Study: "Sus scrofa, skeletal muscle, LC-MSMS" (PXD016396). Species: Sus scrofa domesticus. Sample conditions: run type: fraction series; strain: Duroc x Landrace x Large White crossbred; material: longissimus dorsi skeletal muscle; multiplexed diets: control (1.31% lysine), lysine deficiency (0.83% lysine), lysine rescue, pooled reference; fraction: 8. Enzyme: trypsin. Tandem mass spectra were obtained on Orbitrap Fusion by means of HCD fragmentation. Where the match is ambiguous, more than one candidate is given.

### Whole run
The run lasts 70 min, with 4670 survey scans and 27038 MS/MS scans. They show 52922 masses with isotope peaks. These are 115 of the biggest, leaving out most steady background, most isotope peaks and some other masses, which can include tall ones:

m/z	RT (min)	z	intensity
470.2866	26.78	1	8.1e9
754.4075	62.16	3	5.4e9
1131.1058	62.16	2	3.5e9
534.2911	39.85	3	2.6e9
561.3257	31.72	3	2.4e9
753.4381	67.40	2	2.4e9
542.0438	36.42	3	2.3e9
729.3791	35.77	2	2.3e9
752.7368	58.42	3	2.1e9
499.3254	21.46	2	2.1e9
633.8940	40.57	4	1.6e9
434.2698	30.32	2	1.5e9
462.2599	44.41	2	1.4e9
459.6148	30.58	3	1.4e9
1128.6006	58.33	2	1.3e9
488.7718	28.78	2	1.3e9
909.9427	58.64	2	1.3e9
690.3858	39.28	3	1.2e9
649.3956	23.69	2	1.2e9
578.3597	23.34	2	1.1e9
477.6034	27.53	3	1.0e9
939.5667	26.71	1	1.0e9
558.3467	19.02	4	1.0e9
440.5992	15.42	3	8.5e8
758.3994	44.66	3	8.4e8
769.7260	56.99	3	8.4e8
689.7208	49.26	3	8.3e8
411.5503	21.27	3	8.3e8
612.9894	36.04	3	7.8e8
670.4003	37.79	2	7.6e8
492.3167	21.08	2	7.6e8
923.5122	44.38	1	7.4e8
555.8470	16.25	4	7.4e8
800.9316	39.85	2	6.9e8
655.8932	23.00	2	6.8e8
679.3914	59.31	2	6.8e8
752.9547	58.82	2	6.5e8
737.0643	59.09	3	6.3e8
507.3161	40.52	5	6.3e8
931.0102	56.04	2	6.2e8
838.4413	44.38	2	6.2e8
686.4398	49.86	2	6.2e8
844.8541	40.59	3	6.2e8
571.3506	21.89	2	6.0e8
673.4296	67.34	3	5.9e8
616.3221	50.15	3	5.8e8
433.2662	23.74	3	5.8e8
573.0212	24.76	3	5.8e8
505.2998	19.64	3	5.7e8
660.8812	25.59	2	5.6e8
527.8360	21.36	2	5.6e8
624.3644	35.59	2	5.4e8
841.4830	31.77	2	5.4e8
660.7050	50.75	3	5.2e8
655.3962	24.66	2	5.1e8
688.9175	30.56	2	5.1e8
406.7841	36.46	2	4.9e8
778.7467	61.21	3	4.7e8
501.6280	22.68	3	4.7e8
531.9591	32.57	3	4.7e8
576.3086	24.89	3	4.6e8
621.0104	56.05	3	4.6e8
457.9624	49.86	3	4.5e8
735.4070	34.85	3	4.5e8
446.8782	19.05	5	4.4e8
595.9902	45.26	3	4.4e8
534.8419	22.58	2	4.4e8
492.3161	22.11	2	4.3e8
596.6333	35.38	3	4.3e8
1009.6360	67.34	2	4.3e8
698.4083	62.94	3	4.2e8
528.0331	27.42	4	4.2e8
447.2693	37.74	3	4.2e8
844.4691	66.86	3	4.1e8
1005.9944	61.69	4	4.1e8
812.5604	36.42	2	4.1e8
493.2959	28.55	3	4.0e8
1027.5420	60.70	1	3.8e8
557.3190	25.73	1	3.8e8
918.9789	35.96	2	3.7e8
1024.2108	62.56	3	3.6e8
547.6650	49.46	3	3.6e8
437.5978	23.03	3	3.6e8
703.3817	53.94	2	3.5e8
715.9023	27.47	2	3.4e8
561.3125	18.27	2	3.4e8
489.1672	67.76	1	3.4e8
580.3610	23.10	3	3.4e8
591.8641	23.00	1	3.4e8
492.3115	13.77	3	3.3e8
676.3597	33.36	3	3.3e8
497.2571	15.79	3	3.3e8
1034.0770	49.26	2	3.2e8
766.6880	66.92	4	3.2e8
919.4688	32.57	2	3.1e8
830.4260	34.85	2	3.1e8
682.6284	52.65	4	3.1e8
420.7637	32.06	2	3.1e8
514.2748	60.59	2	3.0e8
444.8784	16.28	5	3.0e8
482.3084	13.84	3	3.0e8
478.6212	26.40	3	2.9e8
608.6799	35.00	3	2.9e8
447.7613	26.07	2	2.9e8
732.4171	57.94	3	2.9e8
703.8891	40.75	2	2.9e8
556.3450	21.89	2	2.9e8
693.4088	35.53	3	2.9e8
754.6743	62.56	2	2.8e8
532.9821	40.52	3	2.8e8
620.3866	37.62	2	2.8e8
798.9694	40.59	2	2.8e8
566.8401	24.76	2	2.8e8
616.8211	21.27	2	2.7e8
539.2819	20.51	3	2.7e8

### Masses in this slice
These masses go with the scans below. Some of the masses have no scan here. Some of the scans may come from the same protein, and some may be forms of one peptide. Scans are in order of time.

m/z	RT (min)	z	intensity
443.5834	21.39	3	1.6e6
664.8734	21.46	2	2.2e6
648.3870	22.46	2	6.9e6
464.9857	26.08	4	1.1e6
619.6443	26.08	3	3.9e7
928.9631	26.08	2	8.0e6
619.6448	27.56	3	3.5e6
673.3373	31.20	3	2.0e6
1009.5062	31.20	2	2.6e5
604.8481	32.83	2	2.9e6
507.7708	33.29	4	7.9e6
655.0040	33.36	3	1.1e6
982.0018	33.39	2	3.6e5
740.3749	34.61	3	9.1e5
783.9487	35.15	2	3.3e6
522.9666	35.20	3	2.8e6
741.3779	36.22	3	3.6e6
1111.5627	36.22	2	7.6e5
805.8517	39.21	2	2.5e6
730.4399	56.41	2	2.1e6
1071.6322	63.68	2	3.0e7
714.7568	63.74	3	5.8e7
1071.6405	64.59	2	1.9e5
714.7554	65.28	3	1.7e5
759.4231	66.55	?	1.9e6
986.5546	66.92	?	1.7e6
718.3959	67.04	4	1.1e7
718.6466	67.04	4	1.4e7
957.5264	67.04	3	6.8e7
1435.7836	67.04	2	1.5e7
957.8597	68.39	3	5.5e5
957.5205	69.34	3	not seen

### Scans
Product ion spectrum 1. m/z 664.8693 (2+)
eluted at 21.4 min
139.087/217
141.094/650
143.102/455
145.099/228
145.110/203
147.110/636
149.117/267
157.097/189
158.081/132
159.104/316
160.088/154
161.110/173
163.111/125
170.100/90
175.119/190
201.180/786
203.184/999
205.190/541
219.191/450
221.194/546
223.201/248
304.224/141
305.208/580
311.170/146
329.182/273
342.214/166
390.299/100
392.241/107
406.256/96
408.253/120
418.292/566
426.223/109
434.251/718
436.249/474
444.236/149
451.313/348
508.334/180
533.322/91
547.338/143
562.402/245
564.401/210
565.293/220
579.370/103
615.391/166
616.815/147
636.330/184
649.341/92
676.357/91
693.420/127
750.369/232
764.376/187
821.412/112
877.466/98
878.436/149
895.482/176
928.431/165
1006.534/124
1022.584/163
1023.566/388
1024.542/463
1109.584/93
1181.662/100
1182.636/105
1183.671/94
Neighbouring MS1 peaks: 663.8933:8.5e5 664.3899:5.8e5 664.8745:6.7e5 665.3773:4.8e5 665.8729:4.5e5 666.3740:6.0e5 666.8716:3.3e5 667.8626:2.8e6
Labelled peaks: 451.31 (y(1) +K[+304.2054]); 508.33 (y(2) +G); 579.37 (y(3) +A); 693.42 (y(4) +N); 895.48 (y(6) +MA); 434.25 (b(1) +[+304.2054]-E); 565.29 (b(2) +M); 636.33 (b(3) +A); 750.37 (b(4) +N); 821.41 (b(5) +A); 878.44 (b(6) +G); 406.26 (a(1)); 305.21 (whole tag)
Best hit: [+304.2054]-EMANAGK[+304.2054]
Match confidence: 0.99

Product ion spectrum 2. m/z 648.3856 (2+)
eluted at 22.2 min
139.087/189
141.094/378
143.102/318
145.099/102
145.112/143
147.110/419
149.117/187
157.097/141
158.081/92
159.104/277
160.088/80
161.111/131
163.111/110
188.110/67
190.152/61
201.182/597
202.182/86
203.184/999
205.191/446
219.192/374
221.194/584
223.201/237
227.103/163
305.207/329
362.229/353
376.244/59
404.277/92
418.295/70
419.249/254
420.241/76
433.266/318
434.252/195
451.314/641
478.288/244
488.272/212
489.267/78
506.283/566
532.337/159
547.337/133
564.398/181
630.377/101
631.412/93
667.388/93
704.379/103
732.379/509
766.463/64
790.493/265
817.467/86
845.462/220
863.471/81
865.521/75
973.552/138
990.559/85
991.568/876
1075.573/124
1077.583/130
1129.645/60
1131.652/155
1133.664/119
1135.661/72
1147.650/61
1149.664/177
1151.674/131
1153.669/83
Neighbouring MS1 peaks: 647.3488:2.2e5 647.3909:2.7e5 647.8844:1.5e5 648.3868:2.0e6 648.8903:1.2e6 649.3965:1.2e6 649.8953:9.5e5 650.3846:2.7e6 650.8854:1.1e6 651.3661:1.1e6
Labelled peaks: 451.31 (y(1) +K[+304.2054]); 564.40 (y(2) +I); 790.49 (y(4) +PE); 362.23 (b(1) +[+304.2054]-G); 419.25 (b(2) +G); 506.28 (b(3) +S); 732.38 (b(5) +PE); 845.46 (b(6) +I); 488.27 (b(3)-H2O); 478.29 (a(3)); 704.38 (a(5)); 817.47 (a(6))
Best hit: [+304.2054]-GGSPEIK[+304.2054]
Match confidence: 0.95

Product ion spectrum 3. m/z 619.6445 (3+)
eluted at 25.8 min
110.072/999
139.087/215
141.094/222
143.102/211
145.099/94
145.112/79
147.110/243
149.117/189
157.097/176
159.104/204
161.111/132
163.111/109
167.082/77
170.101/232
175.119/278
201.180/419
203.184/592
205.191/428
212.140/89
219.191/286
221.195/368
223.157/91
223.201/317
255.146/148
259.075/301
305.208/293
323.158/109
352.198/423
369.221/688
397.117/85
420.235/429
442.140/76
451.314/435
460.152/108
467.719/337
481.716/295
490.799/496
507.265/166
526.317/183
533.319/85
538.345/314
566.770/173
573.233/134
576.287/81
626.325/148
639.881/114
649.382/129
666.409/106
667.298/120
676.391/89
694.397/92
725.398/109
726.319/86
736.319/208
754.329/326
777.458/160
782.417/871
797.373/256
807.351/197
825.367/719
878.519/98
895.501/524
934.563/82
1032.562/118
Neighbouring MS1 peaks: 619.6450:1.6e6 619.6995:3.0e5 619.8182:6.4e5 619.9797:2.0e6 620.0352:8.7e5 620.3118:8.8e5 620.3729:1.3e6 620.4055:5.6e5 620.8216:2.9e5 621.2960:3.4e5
Labelled peaks: 175.12 (y(1) +R); 369.22 (y(3) +PP); 626.33 (y(5) +QE); 725.40 (y(6) +V); 782.42 (y(7) +G); 895.50 (y(8) +L); 1032.56 (y(9) +H); 420.24 (b(1) +[+304.2054]-D); 507.27 (b(2) +S); 667.30 (b(3) +C[+57.0215]); 754.33 (b(4) +S); 825.37 (b(5) +A); 481.72 (b(6)^2 +H); 566.77 (b(8)^2 +LG); 255.15 (y(2)-NH3); 352.20 (y(3)-NH3); 736.32 (b(4)-H2O); 807.35 (b(5)-H2O); 797.37 (a(5)); 157.10 (int GV); 110.07 (immonium H)
Best hit: [+304.2054]-DSC[+57.0215]SAHLGVQEPPR
Match confidence: 0.99

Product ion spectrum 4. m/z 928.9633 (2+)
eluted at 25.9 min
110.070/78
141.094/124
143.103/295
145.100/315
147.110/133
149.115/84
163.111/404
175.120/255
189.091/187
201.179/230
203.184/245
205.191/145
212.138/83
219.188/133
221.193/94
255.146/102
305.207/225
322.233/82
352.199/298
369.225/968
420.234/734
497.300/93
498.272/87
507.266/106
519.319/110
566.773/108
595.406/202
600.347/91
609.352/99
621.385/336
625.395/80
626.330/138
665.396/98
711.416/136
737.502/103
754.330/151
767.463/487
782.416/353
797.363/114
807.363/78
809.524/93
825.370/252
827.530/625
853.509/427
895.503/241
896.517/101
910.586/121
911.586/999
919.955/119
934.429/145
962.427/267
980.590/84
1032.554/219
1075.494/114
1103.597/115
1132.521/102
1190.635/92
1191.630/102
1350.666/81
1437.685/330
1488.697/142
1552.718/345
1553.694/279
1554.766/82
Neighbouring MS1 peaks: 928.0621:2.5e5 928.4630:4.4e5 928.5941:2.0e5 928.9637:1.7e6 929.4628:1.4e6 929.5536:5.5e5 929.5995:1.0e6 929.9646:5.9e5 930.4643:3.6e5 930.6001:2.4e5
Same neutral mass as scan 3, at another charge and at about the same time. The peaks in common include scan 3's b(5), b(8)^2, y(1), y(3), y(5), y(7), y(8) and y(9).
Labelled peaks: 175.12 (y(1) +R); 369.23 (y(3) +PP); 498.27 (y(4) +E); 626.33 (y(5) +Q); 782.42 (y(7) +GV); 895.50 (y(8) +L); 1032.55 (y(9) +H); 1103.60 (y(10) +A); 1190.64 (y(11) +S); 1350.67 (y(12) +C[+57.0215]); 1437.69 (y(13) +S); 420.23 (b(1) +[+304.2054]-D); 507.27 (b(2) +S); 754.33 (b(4) +C[+57.0215]S); 825.37 (b(5) +A); 962.43 (b(6) +H); 1075.49 (b(7) +L); 1132.52 (b(8) +G); 566.77 (b(8)^2); 1488.70 (b(11) +VQE); 255.15 (y(2)-NH3); 352.20 (y(3)-NH3); 807.36 (b(5)-H2O); 934.43 (a(6)); 919.96 (parent-H2O^2); 110.07 (immonium H); 1191.63 (y(11) iso1)
Best hit: [+304.2054]-DSC[+57.0215]SAHLGVQEPPR
Match confidence: 0.99

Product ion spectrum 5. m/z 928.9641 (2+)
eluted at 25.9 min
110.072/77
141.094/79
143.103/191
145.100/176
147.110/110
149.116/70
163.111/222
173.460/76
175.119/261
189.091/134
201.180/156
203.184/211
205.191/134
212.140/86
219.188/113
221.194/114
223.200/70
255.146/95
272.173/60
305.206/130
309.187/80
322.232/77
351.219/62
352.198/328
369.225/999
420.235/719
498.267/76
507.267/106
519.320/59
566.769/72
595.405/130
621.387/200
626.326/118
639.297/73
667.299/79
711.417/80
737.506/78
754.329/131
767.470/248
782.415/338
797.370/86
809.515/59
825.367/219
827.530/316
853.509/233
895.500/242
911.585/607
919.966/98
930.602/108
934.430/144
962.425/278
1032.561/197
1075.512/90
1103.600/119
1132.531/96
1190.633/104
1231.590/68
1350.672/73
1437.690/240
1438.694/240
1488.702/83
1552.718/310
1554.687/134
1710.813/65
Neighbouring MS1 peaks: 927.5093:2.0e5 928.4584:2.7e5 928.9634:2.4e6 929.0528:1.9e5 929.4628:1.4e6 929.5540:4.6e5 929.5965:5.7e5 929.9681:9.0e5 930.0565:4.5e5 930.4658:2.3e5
The same precursor as scan 4 and at about the same time. The peaks in common include that scan's y(5), y(7), y(8), y(9), y(10), y(11), y(12) and y(13).
Labelled peaks: 175.12 (y(1) +R); 272.17 (y(2) +P); 369.23 (y(3) +P); 498.27 (y(4) +E); 626.33 (y(5) +Q); 782.42 (y(7) +GV); 895.50 (y(8) +L); 1032.56 (y(9) +H); 1103.60 (y(10) +A); 1190.63 (y(11) +S); 1350.67 (y(12) +C[+57.0215]); 1437.69 (y(13) +S); 420.24 (b(1) +[+304.2054]-D); 507.27 (b(2) +S); 667.30 (b(3) +C[+57.0215]); 754.33 (b(4) +S); 825.37 (b(5) +A); 962.43 (b(6) +H); 1075.51 (b(7) +L); 1132.53 (b(8) +G); 566.77 (b(8)^2); 1231.59 (b(9) +V); 1488.70 (b(11) +QE); 255.15 (y(2)-NH3); 352.20 (y(3)-NH3); 639.30 (a(3)); 934.43 (a(6)); 919.97 (parent-H2O^2); 110.07 (immonium H); 1438.69 (y(13) iso1)
Best hit: [+304.2054]-DSC[+57.0215]SAHLGVQEPPR
Match confidence: 0.99

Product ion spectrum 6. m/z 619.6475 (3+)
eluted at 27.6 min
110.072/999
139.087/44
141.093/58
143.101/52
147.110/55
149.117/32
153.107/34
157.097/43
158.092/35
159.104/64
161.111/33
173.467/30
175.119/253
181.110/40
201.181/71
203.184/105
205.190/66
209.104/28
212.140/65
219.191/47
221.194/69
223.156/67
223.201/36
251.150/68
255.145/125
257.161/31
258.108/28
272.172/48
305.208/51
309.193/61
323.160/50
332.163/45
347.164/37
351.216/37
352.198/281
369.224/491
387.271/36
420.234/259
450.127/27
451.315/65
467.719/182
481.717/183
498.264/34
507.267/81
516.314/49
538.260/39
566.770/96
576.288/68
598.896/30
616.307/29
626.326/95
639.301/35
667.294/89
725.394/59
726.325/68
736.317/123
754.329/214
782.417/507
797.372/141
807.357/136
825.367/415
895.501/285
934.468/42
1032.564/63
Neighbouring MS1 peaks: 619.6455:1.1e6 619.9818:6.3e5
The same neutral mass as scan 5, in a different charge state, but 2 min later. Recurring here: that scan's y(1), y(2), y(3), y(4), y(5), y(7), y(8) and y(9).
Labelled peaks: 175.12 (y(1) +R); 272.17 (y(2) +P); 369.22 (y(3) +P); 498.26 (y(4) +E); 626.33 (y(5) +Q); 725.39 (y(6) +V); 782.42 (y(7) +G); 895.50 (y(8) +L); 1032.56 (y(9) +H); 420.23 (b(1) +[+304.2054]-D); 507.27 (b(2) +S); 667.29 (b(3) +C[+57.0215]); 754.33 (b(4) +S); 825.37 (b(5) +A); 481.72 (b(6)^2 +H); 538.26 (b(7)^2 +L); 566.77 (b(8)^2 +G); 616.31 (b(9)^2 +V); 158.09 (y(1)-NH3); 255.15 (y(2)-NH3); 351.22 (y(3)-H2O); 352.20 (y(3)-NH3); 736.32 (b(4)-H2O); 807.36 (b(5)-H2O); 639.30 (a(3)); 797.37 (a(5)); 157.10 (int GV); 181.11 (int AH-CO); 209.10 (int AH); 223.16 (int HL-CO); 251.15 (int HL); 258.11 (int QE); 110.07 (immonium H)
Best hit: [+304.2054]-DSC[+57.0215]SAHLGVQEPPR
Match confidence: 0.99

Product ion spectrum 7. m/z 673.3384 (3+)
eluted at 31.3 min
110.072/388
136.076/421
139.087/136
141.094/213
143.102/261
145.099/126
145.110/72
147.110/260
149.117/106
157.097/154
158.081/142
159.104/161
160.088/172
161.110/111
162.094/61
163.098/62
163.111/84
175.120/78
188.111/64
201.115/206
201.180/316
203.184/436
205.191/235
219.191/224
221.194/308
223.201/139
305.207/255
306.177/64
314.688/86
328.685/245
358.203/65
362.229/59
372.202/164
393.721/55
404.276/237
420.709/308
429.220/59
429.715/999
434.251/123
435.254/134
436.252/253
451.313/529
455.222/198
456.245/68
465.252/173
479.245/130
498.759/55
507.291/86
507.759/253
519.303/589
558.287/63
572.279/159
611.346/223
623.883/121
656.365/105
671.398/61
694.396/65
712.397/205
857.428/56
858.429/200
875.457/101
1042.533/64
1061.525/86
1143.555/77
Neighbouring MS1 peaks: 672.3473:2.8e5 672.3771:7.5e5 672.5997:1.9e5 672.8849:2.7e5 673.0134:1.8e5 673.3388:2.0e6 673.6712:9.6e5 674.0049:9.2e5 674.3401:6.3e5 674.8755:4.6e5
Labelled peaks: 451.31 (y(1) +K[+304.2054]); 611.35 (y(2) +C[+57.0215]); 306.18 (y(2)^2); 712.40 (y(3) +T); 875.46 (y(4) +Y); 1061.53 (y(6) +GE); 404.28 (b(1) +[+304.2054]-V); 519.30 (b(2) +D); 656.37 (b(3) +H); 328.69 (b(3)^2); 372.20 (b(4)^2 +S); 858.43 (b(5) +D); 429.72 (b(5)^2); 479.25 (b(6)^2 +V); 507.76 (b(7)^2 +G); 1143.56 (b(8) +E); 572.28 (b(8)^2); 420.71 (b(5)-H2O^2); 498.76 (b(7)-H2O^2); 157.10 (int VG); 110.07 (immonium H); 136.08 (immonium Y)
Best hit: [+304.2054]-VDHSDVGEYTC[+57.0215]K[+304.2054]
Match confidence: 0.99

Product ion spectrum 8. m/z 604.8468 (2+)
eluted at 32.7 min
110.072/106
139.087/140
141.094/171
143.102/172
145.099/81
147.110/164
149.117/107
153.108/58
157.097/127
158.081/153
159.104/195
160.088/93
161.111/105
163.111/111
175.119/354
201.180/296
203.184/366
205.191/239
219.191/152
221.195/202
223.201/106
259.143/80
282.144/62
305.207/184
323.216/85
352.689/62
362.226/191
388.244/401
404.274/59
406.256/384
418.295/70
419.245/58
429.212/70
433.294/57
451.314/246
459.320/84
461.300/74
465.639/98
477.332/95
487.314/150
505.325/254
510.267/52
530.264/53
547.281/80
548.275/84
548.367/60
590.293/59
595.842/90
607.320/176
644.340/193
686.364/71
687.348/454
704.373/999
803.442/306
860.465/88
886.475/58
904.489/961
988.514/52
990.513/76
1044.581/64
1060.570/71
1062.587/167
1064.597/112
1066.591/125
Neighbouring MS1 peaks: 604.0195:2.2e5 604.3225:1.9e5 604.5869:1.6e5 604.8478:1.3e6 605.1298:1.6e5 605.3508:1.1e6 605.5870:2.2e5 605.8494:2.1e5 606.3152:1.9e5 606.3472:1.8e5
Labelled peaks: 175.12 (y(1) +R); 510.27 (y(4) +SFT); 607.32 (y(5) +P); 704.37 (y(6) +P); 352.69 (y(6)^2); 803.44 (y(7) +V); 406.26 (b(1) +[+304.2054]-T); 505.33 (b(2) +V); 259.14 (y(2)-NH3); 590.29 (y(5)-NH3); 686.36 (y(6)-H2O); 687.35 (y(6)-NH3); 487.31 (b(2)-H2O); 477.33 (a(2)); 595.84 (parent-H2O^2); 282.14 (int PPS); 429.21 (int PPSF); 530.26 (int PPSFT)
Best hit: [+304.2054]-TVPPSFTR
Match confidence: 0.80

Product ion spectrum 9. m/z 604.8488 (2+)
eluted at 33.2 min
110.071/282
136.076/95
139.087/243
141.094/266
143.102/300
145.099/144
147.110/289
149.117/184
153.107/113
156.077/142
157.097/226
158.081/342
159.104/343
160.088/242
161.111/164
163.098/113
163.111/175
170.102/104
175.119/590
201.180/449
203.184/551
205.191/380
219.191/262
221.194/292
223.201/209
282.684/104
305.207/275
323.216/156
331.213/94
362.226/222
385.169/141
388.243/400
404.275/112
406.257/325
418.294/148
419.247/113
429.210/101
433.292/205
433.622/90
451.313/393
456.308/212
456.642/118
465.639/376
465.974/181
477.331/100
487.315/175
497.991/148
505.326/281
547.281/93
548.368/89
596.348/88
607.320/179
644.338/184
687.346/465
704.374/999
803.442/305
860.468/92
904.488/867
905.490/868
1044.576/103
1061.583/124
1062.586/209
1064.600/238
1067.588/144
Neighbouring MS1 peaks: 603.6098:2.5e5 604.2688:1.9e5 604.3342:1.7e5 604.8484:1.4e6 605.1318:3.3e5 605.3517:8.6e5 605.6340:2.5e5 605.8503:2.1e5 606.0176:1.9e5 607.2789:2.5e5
Labelled peaks: 175.12 (y(1) +R); 607.32 (y(5)); 704.37 (y(6) +P); 803.44 (y(7) +V); 406.26 (b(1) +[+304.2054]-T); 505.33 (b(2) +V); 687.35 (y(6)-NH3); 487.32 (b(2)-H2O); 477.33 (a(2))
Best hit: [+304.2054]-TVPPSFTR
Match confidence: 0.55

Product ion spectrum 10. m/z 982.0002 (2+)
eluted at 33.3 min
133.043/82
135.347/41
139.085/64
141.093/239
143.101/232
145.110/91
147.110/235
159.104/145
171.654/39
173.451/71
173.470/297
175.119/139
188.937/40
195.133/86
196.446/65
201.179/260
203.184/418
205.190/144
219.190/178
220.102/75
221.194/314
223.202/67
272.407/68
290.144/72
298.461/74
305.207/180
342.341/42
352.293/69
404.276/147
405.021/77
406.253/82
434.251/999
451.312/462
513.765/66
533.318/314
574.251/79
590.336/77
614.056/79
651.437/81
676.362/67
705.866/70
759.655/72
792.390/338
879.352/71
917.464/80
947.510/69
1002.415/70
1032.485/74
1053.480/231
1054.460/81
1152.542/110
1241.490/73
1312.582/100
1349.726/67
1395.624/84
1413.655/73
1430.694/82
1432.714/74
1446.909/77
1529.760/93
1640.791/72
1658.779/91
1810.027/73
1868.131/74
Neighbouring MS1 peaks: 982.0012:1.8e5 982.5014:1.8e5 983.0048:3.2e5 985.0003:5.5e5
Labelled peaks: 451.31 (y(1) +K[+304.2054]); 651.44 (y(3) +TV); 1430.69 (y(10)); 1529.76 (y(11) +V); 434.25 (b(1) +[+304.2054]-E); 533.32 (b(2) +V); 590.34 (b(3) +G); 792.39 (b(5) +SD); 1053.48 (b(7) +TC[+57.0215]); 1152.54 (b(8) +V); 1312.58 (b(9) +C[+57.0215]); 1413.66 (b(10) +T); 1395.62 (b(10)-H2O); 406.25 (a(1)); 133.04 (immonium C(cam))
Best hit: [+304.2054]-EVGSDTC[+57.0215]VC[+57.0215]TVK[+304.2054]
Match confidence: 0.99

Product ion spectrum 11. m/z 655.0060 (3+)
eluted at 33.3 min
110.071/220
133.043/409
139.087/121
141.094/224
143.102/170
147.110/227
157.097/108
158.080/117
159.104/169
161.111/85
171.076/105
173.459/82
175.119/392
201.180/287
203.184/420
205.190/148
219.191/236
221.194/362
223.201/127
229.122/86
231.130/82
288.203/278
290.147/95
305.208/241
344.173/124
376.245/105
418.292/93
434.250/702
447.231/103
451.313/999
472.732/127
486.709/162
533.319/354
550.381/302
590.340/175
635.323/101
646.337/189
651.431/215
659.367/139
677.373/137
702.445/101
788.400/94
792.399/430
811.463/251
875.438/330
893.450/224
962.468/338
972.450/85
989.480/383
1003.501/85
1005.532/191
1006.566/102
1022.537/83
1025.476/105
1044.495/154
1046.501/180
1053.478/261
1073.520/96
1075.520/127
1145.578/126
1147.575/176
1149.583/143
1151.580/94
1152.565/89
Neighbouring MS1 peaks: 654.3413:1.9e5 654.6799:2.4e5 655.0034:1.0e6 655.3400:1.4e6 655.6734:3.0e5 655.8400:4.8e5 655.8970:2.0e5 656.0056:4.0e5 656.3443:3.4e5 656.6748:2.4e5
Same neutral mass as scan 10, at another charge and at about the same time. Shared peaks include that scan's b(1), b(2), b(3), b(5), b(7), y(1) and y(3).
Labelled peaks: 451.31 (y(1) +K[+304.2054]); 550.38 (y(2) +V); 651.43 (y(3) +T); 811.46 (y(4) +C[+57.0215]); 434.25 (b(1) +[+304.2054]-E); 533.32 (b(2) +V); 590.34 (b(3) +G); 677.37 (b(4) +S); 792.40 (b(5) +D); 893.45 (b(6) +T); 1053.48 (b(7) +C[+57.0215]); 659.37 (b(4)-H2O); 875.44 (b(6)-H2O); 1025.48 (a(7)); 133.04 (immonium C(cam))
Best hit: [+304.2054]-EVGSDTC[+57.0215]VC[+57.0215]TVK[+304.2054]
Match confidence: 0.99

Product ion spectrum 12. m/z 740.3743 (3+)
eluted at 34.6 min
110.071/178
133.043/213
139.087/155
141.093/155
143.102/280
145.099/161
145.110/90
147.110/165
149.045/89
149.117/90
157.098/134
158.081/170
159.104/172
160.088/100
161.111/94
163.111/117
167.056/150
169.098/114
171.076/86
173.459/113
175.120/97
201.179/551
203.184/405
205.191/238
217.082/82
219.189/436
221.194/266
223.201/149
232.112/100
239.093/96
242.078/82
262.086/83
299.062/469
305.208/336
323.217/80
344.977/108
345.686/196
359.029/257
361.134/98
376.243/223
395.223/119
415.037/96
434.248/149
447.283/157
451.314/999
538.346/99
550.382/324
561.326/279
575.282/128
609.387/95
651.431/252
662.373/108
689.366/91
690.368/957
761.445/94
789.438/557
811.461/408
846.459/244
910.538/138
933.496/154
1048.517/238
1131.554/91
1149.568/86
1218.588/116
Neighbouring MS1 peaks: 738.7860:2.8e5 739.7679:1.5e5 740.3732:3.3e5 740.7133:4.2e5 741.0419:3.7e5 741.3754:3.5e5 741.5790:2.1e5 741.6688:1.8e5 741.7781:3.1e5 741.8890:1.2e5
Against scan 11, this peptide measures about 256.10 Da heavier. Recurring here: scan 11's y(1), y(2), y(3) and y(4). Moved by the same mass: that scan's b(1) to 690.37 (b(4) here), b(2) to 789.44 (b(5) here), b(3) to 846.46 (b(6) here), b(4) to 933.50 (b(7) here), b(5) to 1048.52 (b(8) here).
Labelled peaks: 451.31 (y(1) +K[+304.2054]); 550.38 (y(2) +V); 651.43 (y(3) +T); 811.46 (y(4) +C[+57.0215]); 910.54 (y(5) +V); 376.24 (b(1) +[+304.2054]-A); 447.28 (b(2) +A); 561.33 (b(3) +N); 690.37 (b(4) +E); 789.44 (b(5) +V); 846.46 (b(6) +G); 933.50 (b(7) +S); 1048.52 (b(8) +D); 1149.57 (b(9) +T); 1131.55 (b(9)-H2O); 662.37 (a(4)); 761.45 (a(5)); 361.13 (int GSDT); 133.04 (immonium C(cam))
Best hit: [+304.2054]-AANEVGSDTC[+57.0215]VC[+57.0215]TVK[+304.2054]
Match confidence: 0.99

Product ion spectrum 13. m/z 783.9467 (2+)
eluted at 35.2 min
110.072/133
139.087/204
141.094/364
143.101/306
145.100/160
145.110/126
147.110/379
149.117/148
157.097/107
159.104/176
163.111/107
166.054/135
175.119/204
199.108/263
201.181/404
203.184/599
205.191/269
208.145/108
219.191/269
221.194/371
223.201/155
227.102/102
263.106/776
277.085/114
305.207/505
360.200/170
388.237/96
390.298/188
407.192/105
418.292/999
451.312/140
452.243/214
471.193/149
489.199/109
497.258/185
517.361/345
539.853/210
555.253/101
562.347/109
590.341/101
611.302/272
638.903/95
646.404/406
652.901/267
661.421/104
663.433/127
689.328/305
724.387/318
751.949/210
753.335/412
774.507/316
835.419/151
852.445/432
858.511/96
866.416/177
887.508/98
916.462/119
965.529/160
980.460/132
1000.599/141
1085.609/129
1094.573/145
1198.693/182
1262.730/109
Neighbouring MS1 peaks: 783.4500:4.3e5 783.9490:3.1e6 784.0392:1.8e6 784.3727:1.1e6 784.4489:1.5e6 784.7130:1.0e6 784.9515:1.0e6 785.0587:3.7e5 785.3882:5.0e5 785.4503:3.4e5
Labelled peaks: 166.05 (y(1) +M[+15.9949]); 263.11 (y(2) +P); 489.20 (y(4) +PE); 418.29 (b(1) +[+304.2054]-I); 517.36 (b(2) +V); 646.40 (b(3) +E); 539.85 (b(4)^2 +K[+304.2054]); 652.90 (b(6)^2 +PE); 199.11 (y(2)-CH4SO); 471.19 (y(4)-H2O); 452.24 (y(5)-H2O^2); 1085.61 (y(7)-CH4SO); 390.30 (a(1)); 751.95 (parent-CH4SO^2)
Best hit: [+304.2054]-IVEK[+304.2054]PEPM[+15.9949]
Match confidence: 0.85
Competing matches: [+304.2054]-IVEK[+304.2054]PEP[+15.9949]M, 0.10
Too few site-determining ions to place the modification firmly.

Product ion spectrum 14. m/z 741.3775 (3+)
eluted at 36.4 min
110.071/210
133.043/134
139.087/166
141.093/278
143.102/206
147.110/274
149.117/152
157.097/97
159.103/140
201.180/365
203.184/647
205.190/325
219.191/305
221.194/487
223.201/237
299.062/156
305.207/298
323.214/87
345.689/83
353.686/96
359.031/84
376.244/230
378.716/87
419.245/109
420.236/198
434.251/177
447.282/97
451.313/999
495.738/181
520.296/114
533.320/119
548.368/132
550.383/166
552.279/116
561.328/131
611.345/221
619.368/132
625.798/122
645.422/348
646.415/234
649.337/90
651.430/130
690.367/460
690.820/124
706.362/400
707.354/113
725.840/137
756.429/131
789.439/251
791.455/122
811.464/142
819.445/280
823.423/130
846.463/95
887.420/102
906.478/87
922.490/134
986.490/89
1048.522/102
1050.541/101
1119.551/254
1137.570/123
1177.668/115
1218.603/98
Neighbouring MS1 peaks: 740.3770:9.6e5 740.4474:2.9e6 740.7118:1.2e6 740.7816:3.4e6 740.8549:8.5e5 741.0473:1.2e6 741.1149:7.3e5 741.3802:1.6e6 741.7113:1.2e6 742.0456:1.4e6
Labelled peaks: 451.31 (y(1) +K[+304.2054]); 611.35 (y(2) +C[+57.0215]); 887.42 (y(4) +M[+15.9949]E); 986.49 (y(5) +V); 434.25 (b(1) +[+304.2054]-E); 649.34 (b(3) +TN); 706.36 (b(4) +G); 819.45 (b(5) +L); 906.48 (b(6) +S); 1050.54 (b(8) +GS); 1137.57 (b(9) +S); 823.42 (y(4)-CH4SO); 922.49 (y(5)-CH4SO); 1119.55 (b(9)-H2O); 791.46 (a(5)); 133.04 (immonium C(cam))
Best hit: [+304.2054]-ETNGLSGSSVVM[+15.9949]EC[+57.0215]K[+304.2054]
Match confidence: 0.99
Probable second peptide in the scan: [+304.2054]-AANEVGSDTC[+57.0215]VC[+57.0215]TVK[+304.2054]/3 at m/z 740.38, with 447.28 (b(2)); 550.38 (y(2)); 561.33 (b(3)); 651.43 (y(3)); 690.37 (b(4)); 789.44 (b(5)); 811.46 (y(4))

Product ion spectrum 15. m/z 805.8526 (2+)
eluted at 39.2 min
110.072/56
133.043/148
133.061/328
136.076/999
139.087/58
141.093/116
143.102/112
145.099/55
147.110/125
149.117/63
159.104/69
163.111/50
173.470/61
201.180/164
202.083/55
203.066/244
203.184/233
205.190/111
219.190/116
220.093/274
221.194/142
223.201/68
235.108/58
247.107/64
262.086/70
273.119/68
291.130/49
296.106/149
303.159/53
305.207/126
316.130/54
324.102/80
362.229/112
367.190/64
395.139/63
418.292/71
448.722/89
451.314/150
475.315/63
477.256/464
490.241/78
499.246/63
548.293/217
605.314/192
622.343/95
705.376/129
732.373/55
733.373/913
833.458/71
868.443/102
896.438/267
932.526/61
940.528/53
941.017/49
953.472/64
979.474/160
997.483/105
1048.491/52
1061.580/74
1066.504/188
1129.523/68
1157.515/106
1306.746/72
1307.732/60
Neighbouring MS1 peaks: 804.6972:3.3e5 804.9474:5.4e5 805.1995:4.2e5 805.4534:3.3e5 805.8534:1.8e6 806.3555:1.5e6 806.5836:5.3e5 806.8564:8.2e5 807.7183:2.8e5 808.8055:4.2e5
Labelled peaks: 133.06 (y(1) +N); 220.09 (y(2) +S); 291.13 (y(3) +A); 362.23 (b(1) +[+304.2054]-G); 477.26 (b(2) +D); 548.29 (b(3) +A); 605.31 (b(4) +G); 733.37 (b(5) +Q); 896.44 (b(6) +Y); 997.48 (b(7) +T); 1157.52 (b(8) +C[+57.0215]); 202.08 (y(2)-H2O); 203.07 (y(2)-NH3); 273.12 (y(3)-H2O); 979.47 (b(7)-H2O); 705.38 (a(5)); 868.44 (a(6)); 1129.52 (a(8)); 235.11 (int YA); 262.09 (int TC[+57.0215]); 296.11 (int C[+57.0215]Y-CO); 324.10 (int C[+57.0215]Y); 395.14 (int C[+57.0215]YA); 133.04 (immonium C(cam)); 136.08 (immonium Y)
Best hit: [+304.2054]-GDAGQYTC[+57.0215]YASN
Match confidence: 0.99

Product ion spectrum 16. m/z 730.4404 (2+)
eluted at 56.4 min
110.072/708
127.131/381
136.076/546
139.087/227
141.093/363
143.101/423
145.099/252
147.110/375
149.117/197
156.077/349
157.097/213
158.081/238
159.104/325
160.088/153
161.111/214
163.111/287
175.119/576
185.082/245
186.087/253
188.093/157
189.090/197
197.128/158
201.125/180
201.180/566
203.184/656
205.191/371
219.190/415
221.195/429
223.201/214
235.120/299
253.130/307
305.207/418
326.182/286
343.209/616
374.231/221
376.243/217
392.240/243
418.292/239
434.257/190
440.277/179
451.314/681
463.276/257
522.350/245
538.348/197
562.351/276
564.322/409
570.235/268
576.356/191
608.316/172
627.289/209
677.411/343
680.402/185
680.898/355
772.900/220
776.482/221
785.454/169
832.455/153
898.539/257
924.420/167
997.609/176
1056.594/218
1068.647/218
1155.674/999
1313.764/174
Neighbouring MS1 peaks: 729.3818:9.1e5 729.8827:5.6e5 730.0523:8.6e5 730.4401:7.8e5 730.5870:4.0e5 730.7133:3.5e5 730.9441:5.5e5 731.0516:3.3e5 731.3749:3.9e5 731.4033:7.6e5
Labelled peaks: 175.12 (y(1) +R); 343.21 (y(3) +PA); 785.45 (y(7)); 898.54 (y(8) +L); 997.61 (y(9) +V); 1068.65 (y(10) +A); 392.24 (b(1) +[+304.2054]-S); 463.28 (b(2) +A); 562.35 (b(3) +V); 776.48 (b(5) +LT); 326.18 (y(3)-NH3)
Best hit: [+304.2054]-SAVLTVLEPAR
Match confidence: 0.99

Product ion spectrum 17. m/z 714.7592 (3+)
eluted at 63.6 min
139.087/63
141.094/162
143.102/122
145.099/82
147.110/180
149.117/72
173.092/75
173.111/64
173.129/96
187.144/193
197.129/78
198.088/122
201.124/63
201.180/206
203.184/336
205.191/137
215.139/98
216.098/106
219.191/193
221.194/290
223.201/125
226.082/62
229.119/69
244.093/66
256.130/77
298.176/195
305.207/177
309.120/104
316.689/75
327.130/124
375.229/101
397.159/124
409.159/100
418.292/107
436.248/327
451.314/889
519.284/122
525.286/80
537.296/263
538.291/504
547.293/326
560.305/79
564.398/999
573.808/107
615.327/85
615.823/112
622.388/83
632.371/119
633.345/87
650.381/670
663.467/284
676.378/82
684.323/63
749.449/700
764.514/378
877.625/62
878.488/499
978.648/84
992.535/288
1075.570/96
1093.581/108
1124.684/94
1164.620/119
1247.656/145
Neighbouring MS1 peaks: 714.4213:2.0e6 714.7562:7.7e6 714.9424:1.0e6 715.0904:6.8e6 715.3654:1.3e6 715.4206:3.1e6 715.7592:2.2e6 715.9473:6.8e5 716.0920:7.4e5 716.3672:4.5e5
Labelled peaks: 451.31 (y(1) +K[+304.2054]); 564.40 (y(2) +L); 663.47 (y(3) +V); 764.51 (y(4) +T); 978.65 (y(6) +TL); 436.25 (b(1) +[+304.2054]-M); 537.30 (b(2) +T); 650.38 (b(3) +L); 749.45 (b(4) +V); 878.49 (b(5) +E); 992.54 (b(6) +N); 1093.58 (b(7) +T); 1164.62 (b(8) +A); 519.28 (b(2)-H2O); 632.37 (b(3)-H2O); 1075.57 (b(7)-H2O); 1247.66 (b(9)-H2O); 622.39 (a(3)); 173.09 (int TA); 173.13 (int TV-CO); 187.14 (int TL-CO); 197.13 (int TL-H2O); 198.09 (int NT-H2O); 201.12 (int TV); 215.14 (int TL); 216.10 (int NT); 226.08 (int EN-H2O); 229.12 (int VE); 244.09 (int EN)
Best hit: [+304.2054]-MTLVENTATLTVLK[+304.2054]
Match confidence: 0.99

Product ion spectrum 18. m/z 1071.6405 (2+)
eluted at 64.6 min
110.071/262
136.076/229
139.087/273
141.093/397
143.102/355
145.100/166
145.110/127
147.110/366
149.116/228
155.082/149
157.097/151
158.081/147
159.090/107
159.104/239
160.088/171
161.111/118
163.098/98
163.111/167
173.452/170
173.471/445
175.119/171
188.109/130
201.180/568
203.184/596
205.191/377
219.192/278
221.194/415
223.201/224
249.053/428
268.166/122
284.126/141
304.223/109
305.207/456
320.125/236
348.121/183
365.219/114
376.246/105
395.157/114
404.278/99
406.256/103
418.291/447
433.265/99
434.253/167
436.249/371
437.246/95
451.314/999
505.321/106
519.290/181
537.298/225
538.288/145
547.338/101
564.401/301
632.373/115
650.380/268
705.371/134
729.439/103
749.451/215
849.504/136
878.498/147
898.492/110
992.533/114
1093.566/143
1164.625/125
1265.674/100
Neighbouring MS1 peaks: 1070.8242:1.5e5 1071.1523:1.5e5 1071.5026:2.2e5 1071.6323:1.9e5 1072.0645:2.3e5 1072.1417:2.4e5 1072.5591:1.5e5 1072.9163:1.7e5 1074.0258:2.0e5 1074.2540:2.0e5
Same neutral mass as scan 17, at another charge. Recurring here: scan 17's b(3), b(4), b(5), b(6), b(7), b(8), y(1) and y(2).
Labelled peaks: 451.31 (y(1) +K[+304.2054]); 564.40 (y(2) +L); 436.25 (b(1) +[+304.2054]-M); 537.30 (b(2) +T); 650.38 (b(3) +L); 749.45 (b(4) +V); 878.50 (b(5) +E); 992.53 (b(6) +N); 1093.57 (b(7) +T); 1164.63 (b(8) +A); 1265.67 (b(9) +T); 519.29 (b(2)-H2O); 632.37 (b(3)-H2O)
Best hit: [+304.2054]-MTLVENTATLTVLK[+304.2054]
Match confidence: 0.99

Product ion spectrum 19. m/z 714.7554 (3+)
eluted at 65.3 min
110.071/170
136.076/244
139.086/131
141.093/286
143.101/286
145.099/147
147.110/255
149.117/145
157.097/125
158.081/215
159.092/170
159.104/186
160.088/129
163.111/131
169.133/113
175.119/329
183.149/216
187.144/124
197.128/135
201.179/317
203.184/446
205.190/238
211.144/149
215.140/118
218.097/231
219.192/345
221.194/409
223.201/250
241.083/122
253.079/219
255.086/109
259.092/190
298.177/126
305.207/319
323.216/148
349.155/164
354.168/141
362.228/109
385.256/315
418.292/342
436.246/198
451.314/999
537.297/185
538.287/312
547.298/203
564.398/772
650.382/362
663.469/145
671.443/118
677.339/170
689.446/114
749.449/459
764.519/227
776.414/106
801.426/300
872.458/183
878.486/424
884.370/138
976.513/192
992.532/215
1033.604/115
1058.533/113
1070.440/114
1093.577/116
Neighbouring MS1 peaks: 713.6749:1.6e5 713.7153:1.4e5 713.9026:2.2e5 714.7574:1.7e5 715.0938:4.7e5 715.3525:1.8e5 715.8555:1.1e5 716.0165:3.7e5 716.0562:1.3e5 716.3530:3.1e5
Same precursor as scan 17, but 2 min later. The peaks in common include scan 17's b(4), b(5), b(6), b(7), y(1), y(2), y(3) and y(4).
Labelled peaks: 451.31 (y(1) +K[+304.2054]); 564.40 (y(2) +L); 663.47 (y(3) +V); 764.52 (y(4) +T); 436.25 (b(1) +[+304.2054]-M); 537.30 (b(2) +T); 650.38 (b(3) +L); 749.45 (b(4) +V); 878.49 (b(5) +E); 992.53 (b(6) +N); 1093.58 (b(7) +T)
Best hit: [+304.2054]-MTLVENTATLTVLK[+304.2054]
Match confidence: 0.99

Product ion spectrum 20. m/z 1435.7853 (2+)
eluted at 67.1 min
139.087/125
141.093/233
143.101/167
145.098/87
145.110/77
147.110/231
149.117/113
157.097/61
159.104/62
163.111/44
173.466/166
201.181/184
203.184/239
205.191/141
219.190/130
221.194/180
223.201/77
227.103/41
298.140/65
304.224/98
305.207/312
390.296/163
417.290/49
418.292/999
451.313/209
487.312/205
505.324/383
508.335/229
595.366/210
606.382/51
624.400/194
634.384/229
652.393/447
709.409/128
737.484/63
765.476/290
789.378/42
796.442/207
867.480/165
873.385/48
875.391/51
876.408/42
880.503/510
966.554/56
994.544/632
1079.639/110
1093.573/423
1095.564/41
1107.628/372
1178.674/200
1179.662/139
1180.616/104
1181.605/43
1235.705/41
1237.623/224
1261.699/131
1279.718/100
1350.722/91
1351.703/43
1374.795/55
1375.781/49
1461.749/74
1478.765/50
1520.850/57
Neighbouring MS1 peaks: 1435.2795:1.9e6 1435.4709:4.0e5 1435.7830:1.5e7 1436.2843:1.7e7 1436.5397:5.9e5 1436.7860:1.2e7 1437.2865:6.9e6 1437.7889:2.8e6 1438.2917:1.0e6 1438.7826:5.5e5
Labelled peaks: 451.31 (y(1) +K[+304.2054]); 508.34 (y(2) +G); 595.37 (y(3) +S); 709.41 (y(4) +N); 796.44 (y(5) +S); 867.48 (y(6) +A); 1093.57 (y(8) +PE); 1237.62 (y(10) +GS); 1478.77 (y(12) +QL); 418.29 (b(1) +[+304.2054]-I); 505.32 (b(2) +S); 652.39 (b(3) +F); 765.48 (b(4) +I); 880.50 (b(5) +D); 994.54 (b(6) +N); 1107.63 (b(7) +I); 1178.67 (b(8) +A); 1279.72 (b(9) +T); 1520.85 (b(11) +LQ); 1461.75 (y(12)-NH3); 487.31 (b(2)-H2O); 634.38 (b(3)-H2O); 1261.70 (b(9)-H2O); 1374.80 (b(10)-H2O); 390.30 (a(1)); 624.40 (a(3)); 737.48 (a(4)); 966.55 (a(6)); 1079.64 (a(7)); 227.10 (int PE); 298.14 (int PEA)
Best hit: [+304.2054]-ISFIDNIATLQLGSPEASNSGK[+304.2054]
Match confidence: 0.99

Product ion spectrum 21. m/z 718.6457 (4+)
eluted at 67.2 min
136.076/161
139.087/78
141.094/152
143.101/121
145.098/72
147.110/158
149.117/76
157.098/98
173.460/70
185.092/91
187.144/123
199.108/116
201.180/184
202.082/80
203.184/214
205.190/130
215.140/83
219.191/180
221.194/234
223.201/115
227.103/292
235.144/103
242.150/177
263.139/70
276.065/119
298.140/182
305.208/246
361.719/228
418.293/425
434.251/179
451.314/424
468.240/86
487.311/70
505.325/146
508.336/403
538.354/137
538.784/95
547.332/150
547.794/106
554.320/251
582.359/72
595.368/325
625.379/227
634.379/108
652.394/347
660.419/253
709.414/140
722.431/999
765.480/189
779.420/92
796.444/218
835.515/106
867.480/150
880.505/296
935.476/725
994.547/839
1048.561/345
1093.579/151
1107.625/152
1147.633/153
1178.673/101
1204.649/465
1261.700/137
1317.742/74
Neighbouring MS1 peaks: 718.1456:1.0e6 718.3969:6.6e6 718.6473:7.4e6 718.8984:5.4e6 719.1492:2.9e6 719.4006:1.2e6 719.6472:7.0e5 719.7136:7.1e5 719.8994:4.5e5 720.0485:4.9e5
Labelled peaks: 451.31 (y(1) +K[+304.2054]); 508.34 (y(2) +G); 595.37 (y(3) +S); 709.41 (y(4) +N); 796.44 (y(5) +S); 867.48 (y(6) +A); 434.25 (y(6)^2); 1093.58 (y(8) +PE); 418.29 (b(1) +[+304.2054]-I); 505.33 (b(2) +S); 652.39 (b(3) +F); 765.48 (b(4) +I); 880.51 (b(5) +D); 994.55 (b(6) +N); 1107.63 (b(7) +I); 1178.67 (b(8) +A); 779.42 (y(5)-NH3); 538.78 (y(8)-NH3^2); 487.31 (b(2)-H2O); 634.38 (b(3)-H2O); 1261.70 (b(9)-H2O); 298.14 (int PEA)
Best hit: [+304.2054]-ISFIDNIATLQLGSPEASNSGK[+304.2054] selected as M+1
Match confidence: 0.95

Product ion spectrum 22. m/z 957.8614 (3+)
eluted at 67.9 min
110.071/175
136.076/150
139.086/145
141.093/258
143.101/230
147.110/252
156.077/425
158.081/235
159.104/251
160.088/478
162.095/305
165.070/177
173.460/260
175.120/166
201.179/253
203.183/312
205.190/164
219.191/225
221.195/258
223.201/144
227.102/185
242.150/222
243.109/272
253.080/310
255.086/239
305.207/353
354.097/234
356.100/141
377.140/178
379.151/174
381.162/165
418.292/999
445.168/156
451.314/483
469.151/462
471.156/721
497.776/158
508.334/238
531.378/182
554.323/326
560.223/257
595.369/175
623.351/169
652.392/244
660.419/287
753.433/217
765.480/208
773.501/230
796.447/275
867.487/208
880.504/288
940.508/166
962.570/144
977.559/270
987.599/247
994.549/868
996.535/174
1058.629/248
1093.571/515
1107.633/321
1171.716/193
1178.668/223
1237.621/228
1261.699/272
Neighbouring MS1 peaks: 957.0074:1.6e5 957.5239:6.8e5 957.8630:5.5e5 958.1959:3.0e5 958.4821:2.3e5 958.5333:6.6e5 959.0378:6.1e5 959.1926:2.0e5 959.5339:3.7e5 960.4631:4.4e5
Labelled peaks: 451.31 (y(1) +K[+304.2054]); 508.33 (y(2) +G); 595.37 (y(3) +S); 796.45 (y(5) +SN); 867.49 (y(6) +A); 996.54 (y(7) +E); 1093.57 (y(8) +P); 1237.62 (y(10) +GS); 418.29 (b(1) +[+304.2054]-I); 652.39 (b(3) +SF); 765.48 (b(4) +I); 880.50 (b(5) +D); 994.55 (b(6) +N); 1107.63 (b(7) +I); 1178.67 (b(8) +A); 1261.70 (b(9)-H2O)
Best hit: [+304.2054]-ISFIDNIATLQLGSPEASNSGK[+304.2054] selected as M+1
Match confidence: 0.98

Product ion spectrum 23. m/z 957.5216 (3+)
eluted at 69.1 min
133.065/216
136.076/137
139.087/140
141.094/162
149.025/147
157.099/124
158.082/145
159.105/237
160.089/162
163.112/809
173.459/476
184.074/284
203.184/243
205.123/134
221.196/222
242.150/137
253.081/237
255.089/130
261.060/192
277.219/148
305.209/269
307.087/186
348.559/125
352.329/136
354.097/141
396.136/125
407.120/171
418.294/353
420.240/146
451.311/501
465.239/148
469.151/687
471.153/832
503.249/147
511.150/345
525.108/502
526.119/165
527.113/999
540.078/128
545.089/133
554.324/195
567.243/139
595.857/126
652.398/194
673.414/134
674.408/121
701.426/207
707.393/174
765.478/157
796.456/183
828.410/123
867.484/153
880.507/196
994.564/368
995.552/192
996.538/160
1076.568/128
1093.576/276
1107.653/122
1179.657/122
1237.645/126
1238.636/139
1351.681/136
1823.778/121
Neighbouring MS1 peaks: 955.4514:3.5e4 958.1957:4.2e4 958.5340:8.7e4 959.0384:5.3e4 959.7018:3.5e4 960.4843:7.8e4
Same neutral mass as scan 20, at another charge, but 2 min later. The peaks in common include scan 20's b(5), b(6), b(7), y(1), y(5), y(6), y(8) and y(10).
Labelled peaks: 451.31 (y(1) +K[+304.2054]); 796.46 (y(5)); 867.48 (y(6) +A); 996.54 (y(7) +E); 1093.58 (y(8) +P); 1237.65 (y(10) +GS); 418.29 (b(1) +[+304.2054]-I); 652.40 (b(3) +SF); 765.48 (b(4) +I); 880.51 (b(5) +D); 994.56 (b(6) +N); 1107.65 (b(7) +I); 1076.57 (y(8)-NH3)
Best hit: [+304.2054]-ISFIDNIATLQLGSPEASNSGK[+304.2054]
Match confidence: 0.99

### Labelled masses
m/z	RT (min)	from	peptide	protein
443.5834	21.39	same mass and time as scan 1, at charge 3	[+304.2054]-EMANAGK[+304.2054]	Titin (A0A480SN35)
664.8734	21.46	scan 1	[+304.2054]-EMANAGK[+304.2054]	Titin (A0A480SN35)
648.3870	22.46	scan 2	[+304.2054]-GGSPEIK[+304.2054]	Titin (A0A480SN35)
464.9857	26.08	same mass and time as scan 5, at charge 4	[+304.2054]-DSC[+57.0215]SAHLGVQEPPR	Titin (A0A480SN35)
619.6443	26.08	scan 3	[+304.2054]-DSC[+57.0215]SAHLGVQEPPR	Titin (A0A480SN35)
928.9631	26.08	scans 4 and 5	[+304.2054]-DSC[+57.0215]SAHLGVQEPPR	Titin (A0A480SN35)
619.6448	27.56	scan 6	[+304.2054]-DSC[+57.0215]SAHLGVQEPPR	Titin (A0A480SN35)
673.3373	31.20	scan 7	[+304.2054]-VDHSDVGEYTC[+57.0215]K[+304.2054]	Titin (A0A480SN35)
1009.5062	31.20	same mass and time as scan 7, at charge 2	[+304.2054]-VDHSDVGEYTC[+57.0215]K[+304.2054]	Titin (A0A480SN35)
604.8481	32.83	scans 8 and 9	[+304.2054]-TVPPSFTR (uncertain)	Titin (A0A480SN35), if the peptide is right
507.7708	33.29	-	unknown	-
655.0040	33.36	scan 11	[+304.2054]-EVGSDTC[+57.0215]VC[+57.0215]TVK[+304.2054]	Titin (A0A480SN35)
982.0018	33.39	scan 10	[+304.2054]-EVGSDTC[+57.0215]VC[+57.0215]TVK[+304.2054]	Titin (A0A480SN35)
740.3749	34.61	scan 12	[+304.2054]-AANEVGSDTC[+57.0215]VC[+57.0215]TVK[+304.2054]	Titin (A0A480SN35)
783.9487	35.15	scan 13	[+304.2054]-IVEK[+304.2054]PEPM[+15.9949] (site uncertain)	Titin (A0A480SN35)
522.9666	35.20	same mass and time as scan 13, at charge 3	[+304.2054]-IVEK[+304.2054]PEPM[+15.9949] (site uncertain)	Titin (A0A480SN35)
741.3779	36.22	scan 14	[+304.2054]-ETNGLSGSSVVM[+15.9949]EC[+57.0215]K[+304.2054]	Titin (A0A480SN35)
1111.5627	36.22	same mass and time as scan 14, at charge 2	[+304.2054]-ETNGLSGSSVVM[+15.9949]EC[+57.0215]K[+304.2054]	Titin (A0A480SN35)
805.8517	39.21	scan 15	[+304.2054]-GDAGQYTC[+57.0215]YASN	Titin (A0A480SN35)
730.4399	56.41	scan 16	[+304.2054]-SAVLTVLEPAR	Titin (A0A480SN35)
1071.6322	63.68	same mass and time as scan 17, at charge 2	[+304.2054]-MTLVENTATLTVLK[+304.2054]	Titin (A0A480SN35)
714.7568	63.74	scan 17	[+304.2054]-MTLVENTATLTVLK[+304.2054]	Titin (A0A480SN35)
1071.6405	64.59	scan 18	[+304.2054]-MTLVENTATLTVLK[+304.2054]	Titin (A0A480SN35)
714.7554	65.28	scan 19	[+304.2054]-MTLVENTATLTVLK[+304.2054]	Titin (A0A480SN35)
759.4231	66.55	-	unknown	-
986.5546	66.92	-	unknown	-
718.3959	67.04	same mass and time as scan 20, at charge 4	[+304.2054]-ISFIDNIATLQLGSPEASNSGK[+304.2054]	Titin (A0A480SN35)
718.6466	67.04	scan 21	[+304.2054]-ISFIDNIATLQLGSPEASNSGK[+304.2054] selected as M+1	Titin (A0A480SN35)
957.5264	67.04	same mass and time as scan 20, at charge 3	[+304.2054]-ISFIDNIATLQLGSPEASNSGK[+304.2054]	Titin (A0A480SN35)
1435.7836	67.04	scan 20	[+304.2054]-ISFIDNIATLQLGSPEASNSGK[+304.2054]	Titin (A0A480SN35)
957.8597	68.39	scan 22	[+304.2054]-ISFIDNIATLQLGSPEASNSGK[+304.2054] selected as M+1	Titin (A0A480SN35)
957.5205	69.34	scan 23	[+304.2054]-ISFIDNIATLQLGSPEASNSGK[+304.2054]	Titin (A0A480SN35)

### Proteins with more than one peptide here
- Scans 1, 2, 3, 4, 5, 6, 7, 10, 11, 12, 13, 14, 15, 16, 17, 18, 19, 20, 21, 22 and 23: 12 peptides of Titin (A0A480SN35). These scans cover residues 1999-2013, 2067-2088, 2103-2121, 2549-2560, 2727-2740, 2744-2755, 2760-2773, 2797-2803, 3023-3029 and 3157-3171 of its 28113 residues. Scans 8 and 9 may belong here too.